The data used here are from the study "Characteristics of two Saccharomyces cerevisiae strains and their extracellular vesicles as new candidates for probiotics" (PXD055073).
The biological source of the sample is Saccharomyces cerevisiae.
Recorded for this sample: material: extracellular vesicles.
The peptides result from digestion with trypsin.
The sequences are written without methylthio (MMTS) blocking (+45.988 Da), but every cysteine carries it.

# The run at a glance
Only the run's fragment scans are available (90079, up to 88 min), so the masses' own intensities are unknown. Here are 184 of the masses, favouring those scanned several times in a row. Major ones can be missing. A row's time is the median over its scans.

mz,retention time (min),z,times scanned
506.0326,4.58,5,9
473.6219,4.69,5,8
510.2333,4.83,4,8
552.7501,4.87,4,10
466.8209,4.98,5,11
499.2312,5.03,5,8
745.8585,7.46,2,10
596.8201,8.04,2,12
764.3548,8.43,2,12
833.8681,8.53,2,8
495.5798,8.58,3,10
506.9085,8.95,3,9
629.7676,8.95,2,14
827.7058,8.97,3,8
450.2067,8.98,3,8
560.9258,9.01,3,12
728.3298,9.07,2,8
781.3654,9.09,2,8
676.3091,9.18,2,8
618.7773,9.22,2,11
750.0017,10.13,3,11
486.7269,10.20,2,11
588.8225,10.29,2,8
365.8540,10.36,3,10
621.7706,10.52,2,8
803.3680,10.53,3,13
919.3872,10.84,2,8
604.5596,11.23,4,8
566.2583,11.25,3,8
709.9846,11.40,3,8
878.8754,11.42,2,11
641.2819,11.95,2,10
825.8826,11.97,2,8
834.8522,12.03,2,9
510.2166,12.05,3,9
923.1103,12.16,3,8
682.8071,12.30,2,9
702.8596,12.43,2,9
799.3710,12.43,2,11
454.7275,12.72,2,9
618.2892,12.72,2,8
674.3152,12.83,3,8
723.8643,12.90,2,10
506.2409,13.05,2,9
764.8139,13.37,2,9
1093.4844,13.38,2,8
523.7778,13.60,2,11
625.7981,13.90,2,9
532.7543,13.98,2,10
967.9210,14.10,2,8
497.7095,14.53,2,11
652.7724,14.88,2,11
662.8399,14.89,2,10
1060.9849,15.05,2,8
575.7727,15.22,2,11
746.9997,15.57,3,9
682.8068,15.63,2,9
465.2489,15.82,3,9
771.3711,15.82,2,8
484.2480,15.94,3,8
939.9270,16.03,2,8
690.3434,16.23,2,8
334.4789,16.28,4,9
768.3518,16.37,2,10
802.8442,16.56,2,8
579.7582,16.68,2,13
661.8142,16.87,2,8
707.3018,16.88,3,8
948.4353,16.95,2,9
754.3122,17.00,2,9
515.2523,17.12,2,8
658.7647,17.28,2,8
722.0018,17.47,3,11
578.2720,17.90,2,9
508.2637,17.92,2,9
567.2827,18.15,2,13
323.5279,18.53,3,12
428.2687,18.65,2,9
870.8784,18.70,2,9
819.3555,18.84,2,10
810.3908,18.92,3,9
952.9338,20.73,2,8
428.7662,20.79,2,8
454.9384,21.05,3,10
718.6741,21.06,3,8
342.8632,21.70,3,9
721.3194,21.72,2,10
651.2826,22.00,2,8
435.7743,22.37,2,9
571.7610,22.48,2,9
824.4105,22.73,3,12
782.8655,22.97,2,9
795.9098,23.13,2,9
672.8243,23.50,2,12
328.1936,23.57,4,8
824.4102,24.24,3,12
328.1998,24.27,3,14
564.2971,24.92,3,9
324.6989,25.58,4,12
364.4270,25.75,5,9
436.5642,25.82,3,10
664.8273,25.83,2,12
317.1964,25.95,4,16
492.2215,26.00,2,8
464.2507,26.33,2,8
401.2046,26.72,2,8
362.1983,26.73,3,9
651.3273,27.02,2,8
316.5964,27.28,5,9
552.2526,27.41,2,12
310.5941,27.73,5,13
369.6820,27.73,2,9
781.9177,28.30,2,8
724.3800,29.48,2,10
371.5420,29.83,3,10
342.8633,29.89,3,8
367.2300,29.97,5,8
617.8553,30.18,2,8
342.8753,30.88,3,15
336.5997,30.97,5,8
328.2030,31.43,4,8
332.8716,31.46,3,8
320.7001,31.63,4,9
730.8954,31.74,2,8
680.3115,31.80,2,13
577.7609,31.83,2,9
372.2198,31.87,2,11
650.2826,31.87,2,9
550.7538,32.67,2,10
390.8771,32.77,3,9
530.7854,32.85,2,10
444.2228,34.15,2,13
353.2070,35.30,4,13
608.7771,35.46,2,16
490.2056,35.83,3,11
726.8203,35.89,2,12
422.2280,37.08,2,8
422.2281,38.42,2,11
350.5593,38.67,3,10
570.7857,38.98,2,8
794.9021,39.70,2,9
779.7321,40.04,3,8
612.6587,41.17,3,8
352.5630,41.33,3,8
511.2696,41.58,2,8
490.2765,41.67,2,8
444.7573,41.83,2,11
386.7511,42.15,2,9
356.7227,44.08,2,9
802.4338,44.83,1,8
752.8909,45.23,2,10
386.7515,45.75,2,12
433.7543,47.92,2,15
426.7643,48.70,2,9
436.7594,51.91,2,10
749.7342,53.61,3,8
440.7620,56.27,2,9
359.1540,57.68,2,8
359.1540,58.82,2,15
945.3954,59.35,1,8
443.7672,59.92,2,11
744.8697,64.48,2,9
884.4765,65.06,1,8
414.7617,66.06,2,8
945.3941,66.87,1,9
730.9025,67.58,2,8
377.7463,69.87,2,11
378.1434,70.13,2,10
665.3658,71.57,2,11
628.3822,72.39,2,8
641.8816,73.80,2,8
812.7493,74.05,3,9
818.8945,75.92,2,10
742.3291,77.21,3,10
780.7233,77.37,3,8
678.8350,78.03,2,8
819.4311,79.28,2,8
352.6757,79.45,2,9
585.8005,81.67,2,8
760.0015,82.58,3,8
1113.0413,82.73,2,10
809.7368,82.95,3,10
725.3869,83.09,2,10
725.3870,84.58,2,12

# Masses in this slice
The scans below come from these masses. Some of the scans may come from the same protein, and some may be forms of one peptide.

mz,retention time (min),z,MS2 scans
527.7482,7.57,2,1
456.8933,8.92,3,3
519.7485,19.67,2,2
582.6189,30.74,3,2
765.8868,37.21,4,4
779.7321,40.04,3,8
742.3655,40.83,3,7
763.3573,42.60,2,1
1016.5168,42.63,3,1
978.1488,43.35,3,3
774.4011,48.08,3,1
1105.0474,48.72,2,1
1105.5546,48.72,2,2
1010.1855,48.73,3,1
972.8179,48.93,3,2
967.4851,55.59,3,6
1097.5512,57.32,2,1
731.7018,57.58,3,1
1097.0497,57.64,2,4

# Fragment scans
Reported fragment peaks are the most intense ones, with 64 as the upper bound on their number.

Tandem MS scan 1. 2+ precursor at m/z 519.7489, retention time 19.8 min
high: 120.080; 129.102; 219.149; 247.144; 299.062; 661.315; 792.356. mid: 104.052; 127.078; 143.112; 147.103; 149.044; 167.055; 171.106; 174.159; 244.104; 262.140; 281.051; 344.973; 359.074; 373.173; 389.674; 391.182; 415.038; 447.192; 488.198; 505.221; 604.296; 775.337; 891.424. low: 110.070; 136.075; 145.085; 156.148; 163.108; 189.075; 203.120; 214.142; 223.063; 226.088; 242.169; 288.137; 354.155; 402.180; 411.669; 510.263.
Interpretation: FVMGVNEDK (99%)
Ions assigned: 792.36 = y7; 120.08 = immonium F; 219.15 = a2; 661.32 = y6; 129.10 = y1-H2O; 247.14 = b2; 505.22 = y4; 891.42 = y8; 262.14 = y2; 104.05 = immonium M; 604.30 = y5; 391.18 = y3; 488.20 = y4-NH3; 373.17 = y3-H2O; 402.18 = int. MGVN; 288.14 = int. VMG

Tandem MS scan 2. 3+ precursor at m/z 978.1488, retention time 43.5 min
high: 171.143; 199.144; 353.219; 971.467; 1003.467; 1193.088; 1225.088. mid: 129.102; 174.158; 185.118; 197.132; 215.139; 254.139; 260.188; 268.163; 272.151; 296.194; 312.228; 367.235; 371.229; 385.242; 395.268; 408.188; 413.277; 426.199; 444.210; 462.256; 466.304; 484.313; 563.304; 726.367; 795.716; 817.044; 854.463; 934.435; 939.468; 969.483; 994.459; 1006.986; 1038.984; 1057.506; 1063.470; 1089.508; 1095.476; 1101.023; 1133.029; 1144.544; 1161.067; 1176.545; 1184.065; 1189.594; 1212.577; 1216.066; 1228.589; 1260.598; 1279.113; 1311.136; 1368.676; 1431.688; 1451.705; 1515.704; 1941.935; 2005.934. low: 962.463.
Interpretation: VVITAPSSTAPM[Oxidation]FVM[Oxidation]GVNEDKYTSDLK (98%)
Ions assigned: 1003.47 = y17²⁺; 971.47 = y17-CH4SO²⁺; 199.14 = b2; 395.27 = b4-H2O; 1260.60 = y23²⁺; 1216.07 = y22-H2O²⁺; 466.30 = b5-H2O; 1368.68 = y12; 1038.98 = y18²⁺; 1212.58 = y10; 1228.59 = y23-CH4SO²⁺; 1006.99 = y18-CH4SO²⁺; 1176.55 = y21²⁺; 1133.03 = y20²⁺; 1515.70 = y13; 854.46 = y7; 413.28 = b4; 444.21 = int. PSSTA; 312.23 = b3; 563.30 = y5; 726.37 = y6; 1089.51 = y19²⁺; 215.14 = int. IT; 1451.71 = y13-CH4SO; 1941.94 = y17-CH4SO; 129.10 = y1-H2O; 994.46 = y17-H2O²⁺; 484.31 = b5; 969.48 = y8; 1144.54 = y21-CH4SO²⁺; 1101.02 = y20-CH4SO²⁺; 2005.93 = y17; 462.26 = y4; 1057.51 = y19-CH4SO²⁺

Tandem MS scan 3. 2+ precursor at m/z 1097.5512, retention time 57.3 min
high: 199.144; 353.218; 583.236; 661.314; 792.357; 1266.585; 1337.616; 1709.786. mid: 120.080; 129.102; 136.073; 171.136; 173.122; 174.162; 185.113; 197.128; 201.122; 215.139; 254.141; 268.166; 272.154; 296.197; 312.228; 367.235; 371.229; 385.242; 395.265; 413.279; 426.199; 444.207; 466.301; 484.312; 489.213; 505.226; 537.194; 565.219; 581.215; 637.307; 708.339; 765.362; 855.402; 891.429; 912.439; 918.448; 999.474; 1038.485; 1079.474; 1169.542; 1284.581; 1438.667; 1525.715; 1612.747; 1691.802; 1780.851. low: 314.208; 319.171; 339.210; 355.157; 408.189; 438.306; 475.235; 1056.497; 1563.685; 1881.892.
Interpretation: VVITAPSSTAPMFVMGVNEDK with an M+1 precursor (99%)
Ions assigned: 1709.79 = y16; 1266.59 = y11; 199.14 = b2; 792.36 = y7; 661.31 = y6; 1337.62 = y12; 395.27 = b4-H2O; 466.30 = b5-H2O; 891.43 = y8; 1438.67 = y13; 855.40 = y16²⁺; 505.23 = y4; 129.10 = y1-H2O; 413.28 = b4; 1038.49 = y9; 312.23 = b3; 1691.80 = y16-H2O; 1525.72 = y14; 385.24 = int. VITA; 1612.75 = y15; 1780.85 = y17; 484.31 = b5; 296.20 = int. VIT-H2O; 1169.54 = y10; 444.21 = int. PSSTA; 120.08 = immonium F; 215.14 = int. IT; 197.13 = int. IT-H2O; 475.24 = int. PMFV; 1881.89 = y18; 314.21 = int. VIT

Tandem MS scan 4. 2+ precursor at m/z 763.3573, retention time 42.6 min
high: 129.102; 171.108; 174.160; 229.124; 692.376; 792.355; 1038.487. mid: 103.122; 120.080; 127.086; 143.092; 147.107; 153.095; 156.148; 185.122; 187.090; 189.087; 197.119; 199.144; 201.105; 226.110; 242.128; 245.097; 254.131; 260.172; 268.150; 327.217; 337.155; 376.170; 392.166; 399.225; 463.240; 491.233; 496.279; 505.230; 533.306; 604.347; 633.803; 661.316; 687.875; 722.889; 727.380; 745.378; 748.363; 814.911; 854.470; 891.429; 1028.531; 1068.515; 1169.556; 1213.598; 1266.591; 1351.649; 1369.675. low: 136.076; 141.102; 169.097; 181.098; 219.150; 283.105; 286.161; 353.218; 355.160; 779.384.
Against scan 1, this peptide measures about 487.22 Da heavier. Shared peaks include that scan's y4, y6, y7 and y8.
Interpretation: STAPMFVMGVNEDK (99%)
Ions assigned: 129.10 = y1-H2O; 1038.49 = y9; 792.36 = y7; 891.43 = y8; 661.32 = y6; 1266.59 = y11; 120.08 = immonium F; 1169.56 = y10; 633.80 = y11²⁺; 505.23 = y4; 189.09 = b2

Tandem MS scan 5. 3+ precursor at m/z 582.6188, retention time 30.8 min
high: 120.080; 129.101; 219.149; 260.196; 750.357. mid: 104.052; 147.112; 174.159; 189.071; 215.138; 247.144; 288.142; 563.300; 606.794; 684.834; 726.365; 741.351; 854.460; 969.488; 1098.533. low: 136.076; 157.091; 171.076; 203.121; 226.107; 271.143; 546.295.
Compared with scan 1, the neutral mass is about 707.35 Da heavier. Recurring here: that scan's b2. Moved by the same mass: scan 1's y2 to 969.49 (y8 here), y3 to 1098.53 (y9 here).
Interpretation: FVMGVNEDKYTSDLK (99%)
Ions assigned: 120.08 = immonium F; 219.15 = a2; 129.10 = y1-H2O; 260.20 = y2; 750.36 = y13²⁺; 147.11 = y1; 684.83 = y12²⁺; 247.14 = b2; 726.37 = y6; 969.49 = y8; 563.30 = y5; 606.79 = y10²⁺; 1098.53 = y9; 854.46 = y7; 104.05 = immonium M; 741.35 = y13-H2O²⁺; 136.08 = immonium Y

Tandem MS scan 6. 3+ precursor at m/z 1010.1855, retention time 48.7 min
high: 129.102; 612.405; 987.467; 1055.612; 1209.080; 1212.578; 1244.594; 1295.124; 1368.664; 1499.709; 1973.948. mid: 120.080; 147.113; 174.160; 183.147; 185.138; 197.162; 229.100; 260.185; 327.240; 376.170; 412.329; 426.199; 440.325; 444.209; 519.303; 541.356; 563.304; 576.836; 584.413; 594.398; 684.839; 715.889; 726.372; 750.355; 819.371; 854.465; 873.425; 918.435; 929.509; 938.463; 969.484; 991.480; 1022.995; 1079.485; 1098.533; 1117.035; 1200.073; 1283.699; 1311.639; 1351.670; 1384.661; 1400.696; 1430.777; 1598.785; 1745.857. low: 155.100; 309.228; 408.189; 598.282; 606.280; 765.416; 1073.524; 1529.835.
Compared with scan 5, the neutral mass is about 1282.70 Da heavier. Recurring here: scan 5's y1, y5, y6, y7, y8, y9, y12²⁺ and y13²⁺. Shifted by that mass: that scan's b2 to 1529.84 (b15 here).
Interpretation: KVVITAPSSTAPMFVMGVNEDKYTSDLK (99%)
Ions assigned: 1209.08 = y22²⁺; 1368.66 = y12; 1499.71 = y13; 987.47 = y17²⁺; 129.10 = y1-H2O; 612.41 = b6; 1295.12 = y24²⁺; 1055.61 = b11; 1244.59 = y23²⁺; 1212.58 = y10; 1973.95 = y17; 1351.67 = y25²⁺; 1598.79 = y14; 1283.70 = b13; 120.08 = immonium F; 854.47 = y7; 750.36 = y13²⁺; 440.33 = b4; 327.24 = b3; 444.21 = int. PSSTA; 576.84 = b12²⁺; 1023.00 = y18²⁺; 594.40 = b6-H2O; 969.48 = y8; 1311.64 = y11; 726.37 = y6; 1430.78 = b14; 147.11 = y1; 1200.07 = y22-H2O²⁺; 1117.04 = y20²⁺; 684.84 = y12²⁺; 412.33 = a4; 584.41 = a6; 519.30 = b11-H2O²⁺; 1098.53 = y9; 376.17 = int. PMF; 715.89 = b14²⁺; 1745.86 = y15; 229.10 = int. PM; 563.30 = y5; 873.43 = y15²⁺; 309.23 = b3-H2O; 1529.84 = b15; 1073.52 = y19²⁺; 598.28 = y10-NH3²⁺; 606.28 = int. PMFVM; 765.42 = b15²⁺

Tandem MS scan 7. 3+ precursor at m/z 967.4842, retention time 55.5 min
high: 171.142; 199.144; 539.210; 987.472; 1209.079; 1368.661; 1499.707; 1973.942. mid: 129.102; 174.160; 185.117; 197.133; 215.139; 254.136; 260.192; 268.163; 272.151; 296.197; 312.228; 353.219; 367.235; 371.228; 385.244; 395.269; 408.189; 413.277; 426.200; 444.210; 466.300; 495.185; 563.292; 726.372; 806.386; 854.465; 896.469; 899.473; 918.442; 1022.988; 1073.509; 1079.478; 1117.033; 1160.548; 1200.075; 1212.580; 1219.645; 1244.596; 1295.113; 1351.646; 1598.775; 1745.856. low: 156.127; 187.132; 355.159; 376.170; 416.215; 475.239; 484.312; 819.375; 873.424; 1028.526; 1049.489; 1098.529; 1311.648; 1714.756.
Compared with scan 2, this peptide measures about 31.99 Da lighter. Recurring here: scan 2's b2, b3, b4, b5, y6, y7, y10 and y12. Shifted by that mass, divided by the ion's charge: that scan's y17 to 1973.94, y17²⁺ to 987.47, y18²⁺ to 1022.99, y19²⁺ to 1073.51, y20²⁺ to 1117.03.
Interpretation: VVITAPSSTAPMFVMGVNEDKYTSDLK (99%)
Ions assigned: 1209.08 = y22²⁺; 987.47 = y17²⁺; 199.14 = b2; 1499.71 = y13; 1973.94 = y17; 1368.66 = y12; 129.10 = y1-H2O; 1022.99 = y18²⁺; 1212.58 = y10; 1244.60 = y23²⁺; 395.27 = b4-H2O; 1598.78 = y14; 444.21 = int. PSSTA; 1160.55 = y21²⁺; 1200.08 = y22-H2O²⁺; 1117.03 = y20²⁺; 1295.11 = y24²⁺; 466.30 = b5-H2O; 260.19 = y2; 413.28 = b4; 854.47 = y7; 312.23 = b3; 1073.51 = y19²⁺; 215.14 = int. IT; 1745.86 = y15; 385.24 = int. VITA; 726.37 = y6; 1351.65 = y25²⁺; 475.24 = int. PMFV; 484.31 = b5; 873.42 = y15²⁺; 376.17 = int. PMF; 1098.53 = y9; 1311.65 = y11

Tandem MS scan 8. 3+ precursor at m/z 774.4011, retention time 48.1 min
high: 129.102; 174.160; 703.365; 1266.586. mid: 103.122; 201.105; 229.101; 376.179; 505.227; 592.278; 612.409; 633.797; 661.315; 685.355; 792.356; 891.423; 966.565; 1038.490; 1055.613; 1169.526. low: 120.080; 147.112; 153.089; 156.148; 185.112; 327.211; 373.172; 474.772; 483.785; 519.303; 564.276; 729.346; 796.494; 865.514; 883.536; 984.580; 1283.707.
Against scan 6, this peptide measures about 707.35 Da lighter. The peaks in common include scan 6's b6, b11, b13 and y1. Moved by the same mass: that scan's y10 to 505.23 (y4 here), y12 to 661.32 (y6 here), y13 to 792.36 (y7 here), y14 to 891.42 (y8 here), y15 to 1038.49 (y9 here).
Interpretation: KVVITAPSSTAPMFVMGVNEDK (99%)
Ions assigned: 129.10 = y1-H2O; 1266.59 = y11; 792.36 = y7; 661.32 = y6; 1038.49 = y9; 612.41 = b6; 1055.61 = b11; 891.42 = y8; 633.80 = y11²⁺; 505.23 = y4; 966.57 = b10-H2O; 1169.53 = y10; 120.08 = immonium F; 796.49 = b8; 1283.71 = b13; 483.79 = b10-H2O²⁺; 984.58 = b10; 519.30 = b11-H2O²⁺; 865.51 = b9-H2O; 883.54 = b9; 373.17 = y3-H2O; 147.11 = y1

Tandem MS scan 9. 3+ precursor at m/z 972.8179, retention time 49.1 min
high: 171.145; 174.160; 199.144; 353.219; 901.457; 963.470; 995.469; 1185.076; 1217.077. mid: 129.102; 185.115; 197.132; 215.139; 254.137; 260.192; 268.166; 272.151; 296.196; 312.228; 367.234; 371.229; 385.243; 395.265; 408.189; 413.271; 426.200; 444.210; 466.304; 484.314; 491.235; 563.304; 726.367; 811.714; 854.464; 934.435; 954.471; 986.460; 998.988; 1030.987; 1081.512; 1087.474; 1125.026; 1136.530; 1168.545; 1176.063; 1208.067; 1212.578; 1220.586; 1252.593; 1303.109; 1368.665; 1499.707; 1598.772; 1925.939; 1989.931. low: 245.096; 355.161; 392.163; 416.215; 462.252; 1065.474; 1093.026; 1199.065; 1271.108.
Against scan 2, the neutral mass is about 15.99 Da lighter. Recurring here: that scan's b3, b5, y4, y5, y6, y7, y10 and y12. Moved by the same mass, divided by the ion's charge: scan 2's y13 to 1499.71, y17 to 1989.93, y17²⁺ to 995.47, y18²⁺ to 1030.99, y19²⁺ to 1081.51.
Interpretation: VVITAPSSTAPM[Oxidation]FVMGVNEDKYTSDLK (98%)
Ions assigned: 1217.08 = y22²⁺; 995.47 = y17²⁺; 1185.08 = y22-CH4SO²⁺; 199.14 = b2; 963.47 = y17-CH4SO²⁺; 129.10 = y1-H2O; 1499.71 = y13; 1368.67 = y12; 395.27 = b4-H2O; 1252.59 = y23²⁺; 1030.99 = y18²⁺; 466.30 = b5-H2O; 1212.58 = y10; 1208.07 = y22-H2O²⁺; 1303.11 = y24²⁺; 444.21 = int. PSSTA; 1125.03 = y20²⁺; 854.46 = y7; 1168.55 = y21²⁺; 312.23 = b3; 726.37 = y6; 1989.93 = y17; 1220.59 = y23-CH4SO²⁺; 215.14 = int. IT; 385.24 = int. VITA; 1081.51 = y19²⁺; 998.99 = y18-CH4SO²⁺; 1925.94 = y17-CH4SO; 484.31 = b5; 491.24 = int. PM[Oxidation]FV; 1598.77 = y14; 563.30 = y5; 986.46 = y17-H2O²⁺; 462.25 = y4; 245.10 = int. PM[Oxidation]; 1271.11 = y24-CH4SO²⁺; 1093.03 = y20-CH4SO²⁺; 392.16 = int. PM[Oxidation]F

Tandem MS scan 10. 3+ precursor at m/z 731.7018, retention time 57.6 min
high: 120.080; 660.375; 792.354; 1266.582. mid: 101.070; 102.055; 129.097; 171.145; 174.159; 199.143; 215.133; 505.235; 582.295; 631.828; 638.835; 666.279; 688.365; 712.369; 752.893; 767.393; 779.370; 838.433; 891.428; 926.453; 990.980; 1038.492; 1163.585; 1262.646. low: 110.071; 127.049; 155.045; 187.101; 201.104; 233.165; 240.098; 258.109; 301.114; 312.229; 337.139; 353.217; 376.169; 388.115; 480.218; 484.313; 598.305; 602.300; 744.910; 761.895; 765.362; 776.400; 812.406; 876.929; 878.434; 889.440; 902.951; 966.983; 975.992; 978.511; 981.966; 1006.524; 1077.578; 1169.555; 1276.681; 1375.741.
Compared with scan 8, this peptide measures about 128.10 Da lighter. Shared peaks include scan 8's y4, y7, y8, y9 and y11. Shifted by that mass: scan 8's b6 to 484.31 (b5 here).
Interpretation: VVITAPSSTAPMFVMGVNEDK (90%)
Ions assigned: 120.08 = immonium F; 1266.58 = y11; 792.35 = y7; 1038.49 = y9; 102.06 = immonium E; 199.14 = b2; 891.43 = y8; 505.24 = y4; 1169.56 = y10; 484.31 = b5; 376.17 = int. PMF; 312.23 = b3

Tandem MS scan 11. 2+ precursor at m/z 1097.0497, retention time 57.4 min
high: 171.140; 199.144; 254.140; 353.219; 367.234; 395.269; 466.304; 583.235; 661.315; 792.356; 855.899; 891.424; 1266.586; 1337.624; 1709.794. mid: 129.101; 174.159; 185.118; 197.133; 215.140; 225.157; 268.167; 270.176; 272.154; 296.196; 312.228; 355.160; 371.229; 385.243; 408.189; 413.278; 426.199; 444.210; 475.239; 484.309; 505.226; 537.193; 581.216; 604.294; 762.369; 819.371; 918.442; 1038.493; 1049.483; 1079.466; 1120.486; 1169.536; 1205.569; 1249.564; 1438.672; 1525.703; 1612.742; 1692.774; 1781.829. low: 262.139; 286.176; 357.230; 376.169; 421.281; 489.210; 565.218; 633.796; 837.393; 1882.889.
Same neutral mass as scan 10, in a different charge state and at about the same time. Shared peaks include scan 10's b3, b5, y4, y7, y8, y9, y10 and y11.
Interpretation: VVITAPSSTAPMFVMGVNEDK (99%)
Ions assigned: 1266.59 = y11; 1709.79 = y16; 199.14 = b2; 792.36 = y7; 395.27 = b4-H2O; 661.32 = y6; 1337.62 = y12; 891.42 = y8; 466.30 = b5-H2O; 268.17 = int. ITA-H2O; 505.23 = y4; 1038.49 = y9; 413.28 = b4; 312.23 = b3; 1438.67 = y13; 129.10 = y1-H2O; 385.24 = int. VITA; 1525.70 = y14; 484.31 = b5; 444.21 = int. PSSTA; 1692.77 = y16-NH3; 215.14 = int. IT; 1612.74 = y15; 1249.56 = y11-NH3; 475.24 = int. PMFV; 1169.54 = y10; 604.29 = y5; 286.18 = int. ITA; 262.14 = y2; 376.17 = int. PMF; 633.80 = y11²⁺

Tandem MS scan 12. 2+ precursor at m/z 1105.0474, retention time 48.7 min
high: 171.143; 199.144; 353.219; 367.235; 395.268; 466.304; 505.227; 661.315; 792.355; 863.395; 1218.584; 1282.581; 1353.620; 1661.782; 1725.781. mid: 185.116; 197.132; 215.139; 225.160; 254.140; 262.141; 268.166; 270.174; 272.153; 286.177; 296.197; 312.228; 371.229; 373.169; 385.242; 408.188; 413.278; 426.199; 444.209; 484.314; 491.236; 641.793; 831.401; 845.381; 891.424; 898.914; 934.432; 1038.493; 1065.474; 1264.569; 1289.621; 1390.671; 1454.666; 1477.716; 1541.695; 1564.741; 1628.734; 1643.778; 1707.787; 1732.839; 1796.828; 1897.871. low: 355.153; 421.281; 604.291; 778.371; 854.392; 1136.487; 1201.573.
Against scan 11, this peptide measures about 16.00 Da heavier. The peaks in common include that scan's b5, y2, y4, y5, y6, y7, y8 and y9. Shifted by that mass, divided by the ion's charge: scan 11's y11 to 1282.58, y11²⁺ to 641.79, y12 to 1353.62, y13 to 1454.67, y14 to 1541.70.
Interpretation: VVITAPSSTAPM[Oxidation]FVMGVNEDK (98%)
Ions assigned: 1282.58 = y11; 1725.78 = y16; 1661.78 = y16-CH4SO; 1218.58 = y11-CH4SO; 199.14 = b2; 863.40 = y16²⁺; 792.36 = y7; 395.27 = b4-H2O; 661.32 = y6; 466.30 = b5-H2O; 505.23 = y4; 1353.62 = y12; 413.28 = b4; 891.42 = y8; 268.17 = int. ITA-H2O; 1289.62 = y12-CH4SO; 1038.49 = y9; 1454.67 = y13; 641.79 = y11²⁺; 312.23 = b3; 385.24 = int. VITA; 484.31 = b5; 1541.70 = y14; 444.21 = int. PSSTA; 1707.79 = y16-H2O; 1796.83 = y17; 898.91 = y17²⁺; 215.14 = int. IT; 1264.57 = y11-H2O; 831.40 = y16-CH4SO²⁺; 491.24 = int. PM[Oxidation]FV; 1628.73 = y15; 262.14 = y2; 1390.67 = y13-CH4SO; 373.17 = y3-H2O; 1564.74 = y15-CH4SO; 286.18 = int. ITA; 1897.87 = y18; 604.29 = y5; 854.39 = y16-H2O²⁺

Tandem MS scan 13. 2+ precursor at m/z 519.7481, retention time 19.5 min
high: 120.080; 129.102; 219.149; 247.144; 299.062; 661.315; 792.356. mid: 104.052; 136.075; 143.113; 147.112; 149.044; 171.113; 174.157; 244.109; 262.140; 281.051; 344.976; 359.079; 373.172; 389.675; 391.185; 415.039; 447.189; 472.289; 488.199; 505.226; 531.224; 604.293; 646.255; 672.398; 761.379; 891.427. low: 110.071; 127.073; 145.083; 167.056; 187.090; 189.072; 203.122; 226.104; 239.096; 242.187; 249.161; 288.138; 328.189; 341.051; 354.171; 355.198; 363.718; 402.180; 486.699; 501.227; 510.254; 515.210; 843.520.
Same precursor as scan 1 and at about the same time. Shared peaks include that scan's b2, y2, y3, y4, y5, y6, y7 and y8.
Interpretation: FVMGVNEDK (99%)
Ions assigned: 792.36 = y7; 120.08 = immonium F; 219.15 = a2; 661.32 = y6; 129.10 = y1-H2O; 247.14 = b2; 505.23 = y4; 891.43 = y8; 262.14 = y2; 244.11 = y4-H2O²⁺; 104.05 = immonium M; 391.19 = y3; 604.29 = y5; 488.20 = y4-NH3; 373.17 = y3-H2O; 147.11 = y1; 288.14 = int. VMG; 402.18 = int. MGVN

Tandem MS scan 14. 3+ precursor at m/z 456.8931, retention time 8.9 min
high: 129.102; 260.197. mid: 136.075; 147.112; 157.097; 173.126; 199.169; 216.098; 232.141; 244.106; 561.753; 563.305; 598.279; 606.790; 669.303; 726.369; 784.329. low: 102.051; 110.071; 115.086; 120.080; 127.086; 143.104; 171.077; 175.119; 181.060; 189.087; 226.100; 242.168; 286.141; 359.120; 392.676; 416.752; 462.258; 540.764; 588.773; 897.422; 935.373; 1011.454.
Against scan 5, this peptide measures about 377.18 Da lighter. Shared peaks include scan 5's y1, y2, y5, y6 and y10²⁺.
Interpretation: GVNEDKYTSDLK (99%)
Ions assigned: 129.10 = a2; 260.20 = y2; 726.37 = y6; 606.79 = y10²⁺; 147.11 = y1; 157.10 = b2; 563.31 = y5; 598.28 = y10-NH3²⁺; 136.08 = immonium Y; 540.76 = y9-H2O²⁺; 462.26 = y4; 171.08 = int. TS-H2O; 359.12 = int. NED; 189.09 = int. TS

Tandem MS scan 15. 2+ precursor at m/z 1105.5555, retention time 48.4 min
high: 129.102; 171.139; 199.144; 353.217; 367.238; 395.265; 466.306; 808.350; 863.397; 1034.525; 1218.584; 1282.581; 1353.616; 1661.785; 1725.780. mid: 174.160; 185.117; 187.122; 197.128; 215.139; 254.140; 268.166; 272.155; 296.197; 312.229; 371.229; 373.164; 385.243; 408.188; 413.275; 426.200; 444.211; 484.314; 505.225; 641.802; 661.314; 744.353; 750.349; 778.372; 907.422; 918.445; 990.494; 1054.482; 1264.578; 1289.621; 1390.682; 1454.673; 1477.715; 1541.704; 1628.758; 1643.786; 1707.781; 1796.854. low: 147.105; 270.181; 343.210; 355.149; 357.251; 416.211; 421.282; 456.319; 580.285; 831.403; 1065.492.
Interpretation: VVITAPSSTAPMFVM[Oxidation]GVNEDK with an M+1 precursor (99%)
Ions assigned: 1282.58 = y11; 1725.78 = y16; 1661.79 = y16-CH4SO; 1218.58 = y11-CH4SO; 199.14 = b2; 863.40 = y16²⁺; 395.27 = b4-H2O; 466.31 = b5-H2O; 1353.62 = y12; 808.35 = y7; 129.10 = y1-H2O; 661.31 = y6; 413.28 = b4; 505.23 = y4; 312.23 = b3; 907.42 = y8; 1054.48 = y9; 1289.62 = y12-CH4SO; 1454.67 = y13; 385.24 = int. VITA; 444.21 = int. PSSTA; 484.31 = b5; 1541.70 = y14; 197.13 = int. IT-H2O; 744.35 = y7-CH4SO; 990.49 = y9-CH4SO; 1264.58 = y11-H2O; 215.14 = int. IT; 641.80 = y11²⁺; 1707.78 = y16-H2O; 456.32 = a5

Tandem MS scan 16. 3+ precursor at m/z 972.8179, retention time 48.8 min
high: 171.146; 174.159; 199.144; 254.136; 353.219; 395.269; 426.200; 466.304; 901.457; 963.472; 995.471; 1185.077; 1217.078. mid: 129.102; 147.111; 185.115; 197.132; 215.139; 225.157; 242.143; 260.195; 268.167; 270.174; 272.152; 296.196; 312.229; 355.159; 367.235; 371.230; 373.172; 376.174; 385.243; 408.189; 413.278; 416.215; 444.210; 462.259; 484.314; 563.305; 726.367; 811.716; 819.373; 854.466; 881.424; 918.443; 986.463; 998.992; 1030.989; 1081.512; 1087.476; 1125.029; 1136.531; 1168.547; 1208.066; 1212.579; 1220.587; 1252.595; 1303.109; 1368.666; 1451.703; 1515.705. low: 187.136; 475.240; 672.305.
Same precursor as scan 9 and at about the same time. A modification may sit on another residue here, which would move the fragments between the two sites. Shared peaks include scan 9's y17²⁺, y18²⁺, y19²⁺, y20²⁺, y21²⁺, y22²⁺, y23²⁺ and y24²⁺.
Interpretation: VVITAPSSTAPMFVM[Oxidation]GVNEDKYTSDLK (99%)
Ions assigned: 1217.08 = y22²⁺; 199.14 = b2; 995.47 = y17²⁺; 1185.08 = y22-CH4SO²⁺; 963.47 = y17-CH4SO²⁺; 395.27 = b4-H2O; 466.30 = b5-H2O; 1030.99 = y18²⁺; 129.10 = y1-H2O; 260.20 = y2; 444.21 = int. PSSTA; 312.23 = b3; 413.28 = b4; 1368.67 = y12; 854.47 = y7; 1252.60 = y23²⁺; 1125.03 = y20²⁺; 726.37 = y6; 1208.07 = y22-H2O²⁺; 1212.58 = y10; 1168.55 = y21²⁺; 215.14 = int. IT; 385.24 = int. VITA; 484.31 = b5; 563.31 = y5; 1303.11 = y24²⁺; 1515.71 = y13; 1081.51 = y19²⁺; 355.16 = int. EDK-H2O; 881.42 = y15²⁺; 986.46 = y17-H2O²⁺; 462.26 = y4; 1451.70 = y13-CH4SO; 998.99 = y18-CH4SO²⁺; 147.11 = y1; 1220.59 = y23-CH4SO²⁺; 373.17 = int. EDK; 475.24 = int. PMFV

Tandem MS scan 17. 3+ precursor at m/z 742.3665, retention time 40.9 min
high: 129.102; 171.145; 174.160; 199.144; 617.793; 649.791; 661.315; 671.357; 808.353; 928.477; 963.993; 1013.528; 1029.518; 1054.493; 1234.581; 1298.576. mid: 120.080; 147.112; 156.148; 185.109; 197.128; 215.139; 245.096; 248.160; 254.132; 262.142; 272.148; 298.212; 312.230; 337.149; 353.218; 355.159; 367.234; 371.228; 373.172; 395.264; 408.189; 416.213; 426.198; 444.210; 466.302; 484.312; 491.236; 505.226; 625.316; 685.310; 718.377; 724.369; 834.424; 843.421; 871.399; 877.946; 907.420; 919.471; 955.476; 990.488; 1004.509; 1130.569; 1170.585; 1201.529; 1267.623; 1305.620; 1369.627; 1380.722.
Compared with scan 12, the neutral mass is about 16.00 Da heavier. Shared peaks include scan 12's b2, b3, b5, y2, y4 and y6. Moved by the same mass, divided by the ion's charge: that scan's y7 to 808.35, y8 to 907.42, y9 to 1054.49, y11 to 1298.58, y11²⁺ to 649.79.
Interpretation: VVITAPSSTAPM[Oxidation]FVM[Oxidation]GVNEDK (99%)
Ions assigned: 199.14 = b2; 649.79 = y11²⁺; 1234.58 = y11-CH4SO; 1298.58 = y11; 129.10 = y1-H2O; 808.35 = y7; 617.79 = y11-CH4SO²⁺; 661.32 = y6; 1054.49 = y9; 907.42 = y8; 871.40 = y16²⁺; 505.23 = y4; 466.30 = b5-H2O; 444.21 = int. PSSTA; 262.14 = y2; 147.11 = y1; 990.49 = y9-CH4SO; 1305.62 = y12-CH4SO; 120.08 = immonium F; 491.24 = int. PM[Oxidation]FV; 395.26 = b4-H2O; 373.17 = y3-H2O; 843.42 = y8-CH4SO; 312.23 = b3; 1369.63 = y12; 484.31 = b5; 1201.53 = y10; 685.31 = y12²⁺

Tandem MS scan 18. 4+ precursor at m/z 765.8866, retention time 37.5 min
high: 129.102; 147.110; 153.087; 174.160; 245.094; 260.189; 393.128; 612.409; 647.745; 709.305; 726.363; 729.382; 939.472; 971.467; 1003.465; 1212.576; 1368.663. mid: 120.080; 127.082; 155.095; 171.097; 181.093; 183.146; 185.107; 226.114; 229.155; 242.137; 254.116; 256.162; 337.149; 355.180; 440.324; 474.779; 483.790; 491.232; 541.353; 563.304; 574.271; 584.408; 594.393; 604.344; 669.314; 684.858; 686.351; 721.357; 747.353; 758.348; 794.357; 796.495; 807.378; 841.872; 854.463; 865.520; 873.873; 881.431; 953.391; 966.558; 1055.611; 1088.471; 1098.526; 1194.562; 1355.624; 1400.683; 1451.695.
Against scan 6, this peptide measures about 31.98 Da heavier. The peaks in common include scan 6's b11, y1, y5, y6, y7, y9, y10 and y12. Moved by the same mass, divided by the ion's charge: scan 6's y17²⁺ to 1003.47.
Interpretation: KVVITAPSSTAPM[Oxidation]FVM[Oxidation]GVNEDKYTSDLK (90%)
Ions assigned: 129.10 = y1-H2O; 612.41 = b6; 971.47 = y17-CH4SO²⁺; 726.36 = y6; 1003.47 = y17²⁺; 1212.58 = y10; 1368.66 = y12; 147.11 = y1; 966.56 = b10-H2O; 669.31 = y17³⁺; 796.50 = b8; 1451.70 = y13-CH4SO; 563.30 = y5; 758.35 = y13²⁺; 881.43 = y15²⁺; 1055.61 = b11; 491.23 = int. PM[Oxidation]FV; 865.52 = b9-H2O; 854.46 = y7; 594.39 = b6-H2O; 120.08 = immonium F; 440.32 = b4; 1098.53 = y9; 483.79 = b10-H2O²⁺; 1194.56 = y10-H2O

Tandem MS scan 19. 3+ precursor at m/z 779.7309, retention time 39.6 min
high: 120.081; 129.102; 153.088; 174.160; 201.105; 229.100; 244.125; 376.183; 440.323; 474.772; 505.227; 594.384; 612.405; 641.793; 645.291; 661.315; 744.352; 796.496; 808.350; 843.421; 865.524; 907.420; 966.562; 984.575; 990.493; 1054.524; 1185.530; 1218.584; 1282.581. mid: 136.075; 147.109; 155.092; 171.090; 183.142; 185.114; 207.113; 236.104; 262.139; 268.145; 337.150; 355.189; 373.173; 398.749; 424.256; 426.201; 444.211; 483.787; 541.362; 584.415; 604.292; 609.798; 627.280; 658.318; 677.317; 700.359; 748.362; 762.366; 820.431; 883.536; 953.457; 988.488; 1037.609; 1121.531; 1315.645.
Against scan 8, the neutral mass is about 15.99 Da heavier. Shared peaks include scan 8's b6, b8, b9, b10, y4 and y6. Moved by the same mass, divided by the ion's charge: that scan's y7 to 808.35, y8 to 907.42, y10 to 1185.53, y11 to 1282.58, y11²⁺ to 641.79.
Interpretation: KVVITAPSSTAPMFVM[Oxidation]GVNEDK (99%)
Ions assigned: 612.41 = b6; 129.10 = y1-H2O; 1282.58 = y11; 1218.58 = y11-CH4SO; 661.32 = y6; 808.35 = y7; 641.79 = y11²⁺; 990.49 = y9-CH4SO; 744.35 = y7-CH4SO; 907.42 = y8; 229.10 = int. PM; 505.23 = y4; 201.11 = int. PM-CO; 120.08 = immonium F; 966.56 = b10-H2O; 843.42 = y8-CH4SO; 1185.53 = y10; 796.50 = b8; 865.52 = b9-H2O; 984.58 = b10; 440.32 = b4; 1121.53 = y10-CH4SO; 262.14 = y2; 1037.61 = b11-H2O; 373.17 = y3-H2O; 883.54 = b9; 483.79 = b10-H2O²⁺; 609.80 = y11-CH4SO²⁺; 584.42 = a6; 604.29 = y5; 444.21 = int. PSSTA; 677.32 = y12²⁺; 398.75 = b8²⁺

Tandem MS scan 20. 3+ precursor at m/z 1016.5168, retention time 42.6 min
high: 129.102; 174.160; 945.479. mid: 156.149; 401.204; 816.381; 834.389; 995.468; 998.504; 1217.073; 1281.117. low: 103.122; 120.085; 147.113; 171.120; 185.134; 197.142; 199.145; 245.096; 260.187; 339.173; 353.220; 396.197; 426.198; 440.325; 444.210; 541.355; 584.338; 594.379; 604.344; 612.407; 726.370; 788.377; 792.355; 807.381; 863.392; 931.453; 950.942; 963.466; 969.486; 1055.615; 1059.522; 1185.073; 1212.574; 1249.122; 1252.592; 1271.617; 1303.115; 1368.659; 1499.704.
Interpretation: KVVITAPSSTAPM[Oxidation]FVMGVNEDKYTSDLK with an M+3 precursor (85%); else KVVITAPSSTAPMFVM[Oxidation]GVNEDKYTSDLK with an M+3 precursor (5%)
The doubt is over which residue is modified.
Ions assigned, taking the likeliest candidate: 129.10 = y1-H2O; 1217.07 = y22²⁺; 995.47 = y17²⁺; 1185.07 = y22-CH4SO²⁺; 612.41 = b6; 1055.62 = b11; 1368.66 = y12; 1499.70 = y13; 1252.59 = y23²⁺; 1303.12 = y24²⁺; 963.47 = y17-CH4SO²⁺; 1212.57 = y10; 147.11 = y1; 969.49 = y8; 440.33 = b4; 726.37 = y6

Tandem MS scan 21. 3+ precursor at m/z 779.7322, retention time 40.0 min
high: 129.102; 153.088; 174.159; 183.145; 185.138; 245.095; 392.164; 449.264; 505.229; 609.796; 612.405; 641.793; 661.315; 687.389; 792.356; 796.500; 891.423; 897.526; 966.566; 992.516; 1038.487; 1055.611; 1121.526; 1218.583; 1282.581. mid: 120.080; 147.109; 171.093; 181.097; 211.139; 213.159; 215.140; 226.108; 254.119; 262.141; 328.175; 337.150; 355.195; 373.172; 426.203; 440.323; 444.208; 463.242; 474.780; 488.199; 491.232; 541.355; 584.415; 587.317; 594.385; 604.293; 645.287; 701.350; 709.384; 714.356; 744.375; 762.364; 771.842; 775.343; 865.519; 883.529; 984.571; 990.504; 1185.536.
The same precursor as scan 19 and at about the same time. A modification may sit on another residue here, which would move the fragments between the two sites. Shared peaks include scan 19's b10, y2, y4, y5, y6, y10, y11 and y11²⁺.
Interpretation: KVVITAPSSTAPM[Oxidation]FVMGVNEDK (99%)
Ions assigned: 792.36 = y7; 612.41 = b6; 641.79 = y11²⁺; 129.10 = y1-H2O; 1038.49 = y9; 661.32 = y6; 245.10 = int. PM[Oxidation]; 1055.61 = b11; 1218.58 = y11-CH4SO; 891.42 = y8; 1282.58 = y11; 505.23 = y4; 609.80 = y11-CH4SO²⁺; 392.16 = int. PM[Oxidation]F; 966.57 = b10-H2O; 1121.53 = y10-CH4SO; 796.50 = b8; 262.14 = y2; 491.23 = int. PM[Oxidation]FV; 1185.54 = y10; 984.57 = b10; 120.08 = immonium F; 440.32 = b4; 865.52 = b9-H2O; 373.17 = y3-H2O; 883.53 = b9; 604.29 = y5; 444.21 = int. PSSTA; 584.42 = a6; 215.14 = int. IT; 488.20 = y4-NH3; 213.16 = int. VI

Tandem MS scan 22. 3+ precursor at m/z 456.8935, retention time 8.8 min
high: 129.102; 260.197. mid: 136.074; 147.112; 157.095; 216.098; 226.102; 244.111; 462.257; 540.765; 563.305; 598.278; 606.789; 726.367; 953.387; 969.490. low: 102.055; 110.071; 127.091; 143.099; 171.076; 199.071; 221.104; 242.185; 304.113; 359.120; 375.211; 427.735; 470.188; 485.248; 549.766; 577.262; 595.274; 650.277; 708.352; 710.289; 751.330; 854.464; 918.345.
Same precursor as scan 14 and at about the same time. Recurring here: scan 14's b2, y1, y2, y4, y5, y6 and y10²⁺.
Interpretation: GVNEDKYTSDLK (99%)
Ions assigned: 129.10 = a2; 260.20 = y2; 606.79 = y10²⁺; 726.37 = y6; 147.11 = y1; 157.10 = b2; 563.31 = y5; 969.49 = y8; 598.28 = y10-NH3²⁺; 540.77 = y9-H2O²⁺; 462.26 = y4; 136.07 = immonium Y; 854.46 = y7; 485.25 = y8²⁺; 359.12 = int. NED; 708.35 = y6-H2O; 102.06 = immonium E; 242.19 = y2-H2O; 549.77 = y9²⁺; 304.11 = int. TSD; 427.74 = y7²⁺

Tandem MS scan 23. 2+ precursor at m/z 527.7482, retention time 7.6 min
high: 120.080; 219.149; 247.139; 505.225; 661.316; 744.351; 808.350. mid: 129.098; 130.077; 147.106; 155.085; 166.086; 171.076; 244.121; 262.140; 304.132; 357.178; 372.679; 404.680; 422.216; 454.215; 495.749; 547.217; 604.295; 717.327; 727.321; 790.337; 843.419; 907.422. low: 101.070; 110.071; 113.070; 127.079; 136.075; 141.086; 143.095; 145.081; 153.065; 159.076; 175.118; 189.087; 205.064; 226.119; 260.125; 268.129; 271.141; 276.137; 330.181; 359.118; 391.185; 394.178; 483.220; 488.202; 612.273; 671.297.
Relative to scan 1, the neutral mass is about 16.00 Da heavier. Recurring here: scan 1's b2, y2, y3, y4, y5 and y6. Moved by the same mass: scan 1's y7 to 808.35, y8 to 907.42.
Interpretation: FVM[Oxidation]GVNEDK (99%)
Ions assigned: 120.08 = immonium F; 219.15 = a2; 808.35 = y7; 744.35 = y7-CH4SO; 661.32 = y6; 247.14 = b2; 505.23 = y4; 372.68 = y7-CH4SO²⁺; 262.14 = y2; 907.42 = y8; 843.42 = y8-CH4SO; 422.22 = y8-CH4SO²⁺; 454.22 = y8²⁺; 304.13 = int. VM[Oxidation]G; 404.68 = y7²⁺; 604.30 = y5; 495.75 = precursor-CH4SO²⁺; 790.34 = y7-H2O; 394.18 = b3; 391.19 = y3; 488.20 = y4-NH3; 205.06 = int. M[Oxidation]G; 359.12 = int. NED; 330.18 = b3-CH4SO; 271.14 = int. GVN

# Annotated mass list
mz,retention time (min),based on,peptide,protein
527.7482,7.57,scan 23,FVM[Oxidation]GVNEDK,a variant or close relative of TDH3
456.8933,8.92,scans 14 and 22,GVNEDKYTSDLK,a variant or close relative of TDH3
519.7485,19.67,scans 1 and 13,FVMGVNEDK,a variant or close relative of TDH3
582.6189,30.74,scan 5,FVMGVNEDKYTSDLK,a variant or close relative of TDH3
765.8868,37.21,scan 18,KVVITAPSSTAPM[Oxidation]FVM[Oxidation]GVNEDKYTSDLK,a variant or close relative of TDH3
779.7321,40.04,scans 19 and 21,KVVITAPSSTAPMFVM[Oxidation]GVNEDK,a variant or close relative of TDH3
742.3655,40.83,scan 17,VVITAPSSTAPM[Oxidation]FVM[Oxidation]GVNEDK,a variant or close relative of TDH3
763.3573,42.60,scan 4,STAPMFVMGVNEDK,a variant or close relative of TDH3
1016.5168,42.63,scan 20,KVVITAPSSTAPM[Oxidation]FVMGVNEDKYTSDLK with an M+3 precursor (site uncertain),a variant or close relative of TDH3
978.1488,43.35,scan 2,VVITAPSSTAPM[Oxidation]FVM[Oxidation]GVNEDKYTSDLK,a variant or close relative of TDH3
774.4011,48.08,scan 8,KVVITAPSSTAPMFVMGVNEDK,a variant or close relative of TDH3
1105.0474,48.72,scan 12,VVITAPSSTAPM[Oxidation]FVMGVNEDK,a variant or close relative of TDH3
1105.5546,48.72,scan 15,VVITAPSSTAPMFVM[Oxidation]GVNEDK with an M+1 precursor,a variant or close relative of TDH3
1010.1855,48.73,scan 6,KVVITAPSSTAPMFVMGVNEDKYTSDLK,a variant or close relative of TDH3
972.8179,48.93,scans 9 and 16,VVITAPSSTAPMFVM[Oxidation]GVNEDKYTSDLK,a variant or close relative of TDH3
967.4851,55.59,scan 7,VVITAPSSTAPMFVMGVNEDKYTSDLK,a variant or close relative of TDH3
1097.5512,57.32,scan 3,VVITAPSSTAPMFVMGVNEDK with an M+1 precursor,a variant or close relative of TDH3
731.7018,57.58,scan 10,VVITAPSSTAPMFVMGVNEDK,a variant or close relative of TDH3
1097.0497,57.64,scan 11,VVITAPSSTAPMFVMGVNEDK,a variant or close relative of TDH3

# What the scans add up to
- Scans 1, 2, 3, 4, 5, 6, 7, 8, 9, 10, 11, 12, 13, 14, 15, 16, 17, 18, 19, 20, 21, 22 and 23: 8 peptides of Glyceraldehyde-3-phosphate dehydrogenase 3 (TDH3, P00359) or of its close relatives.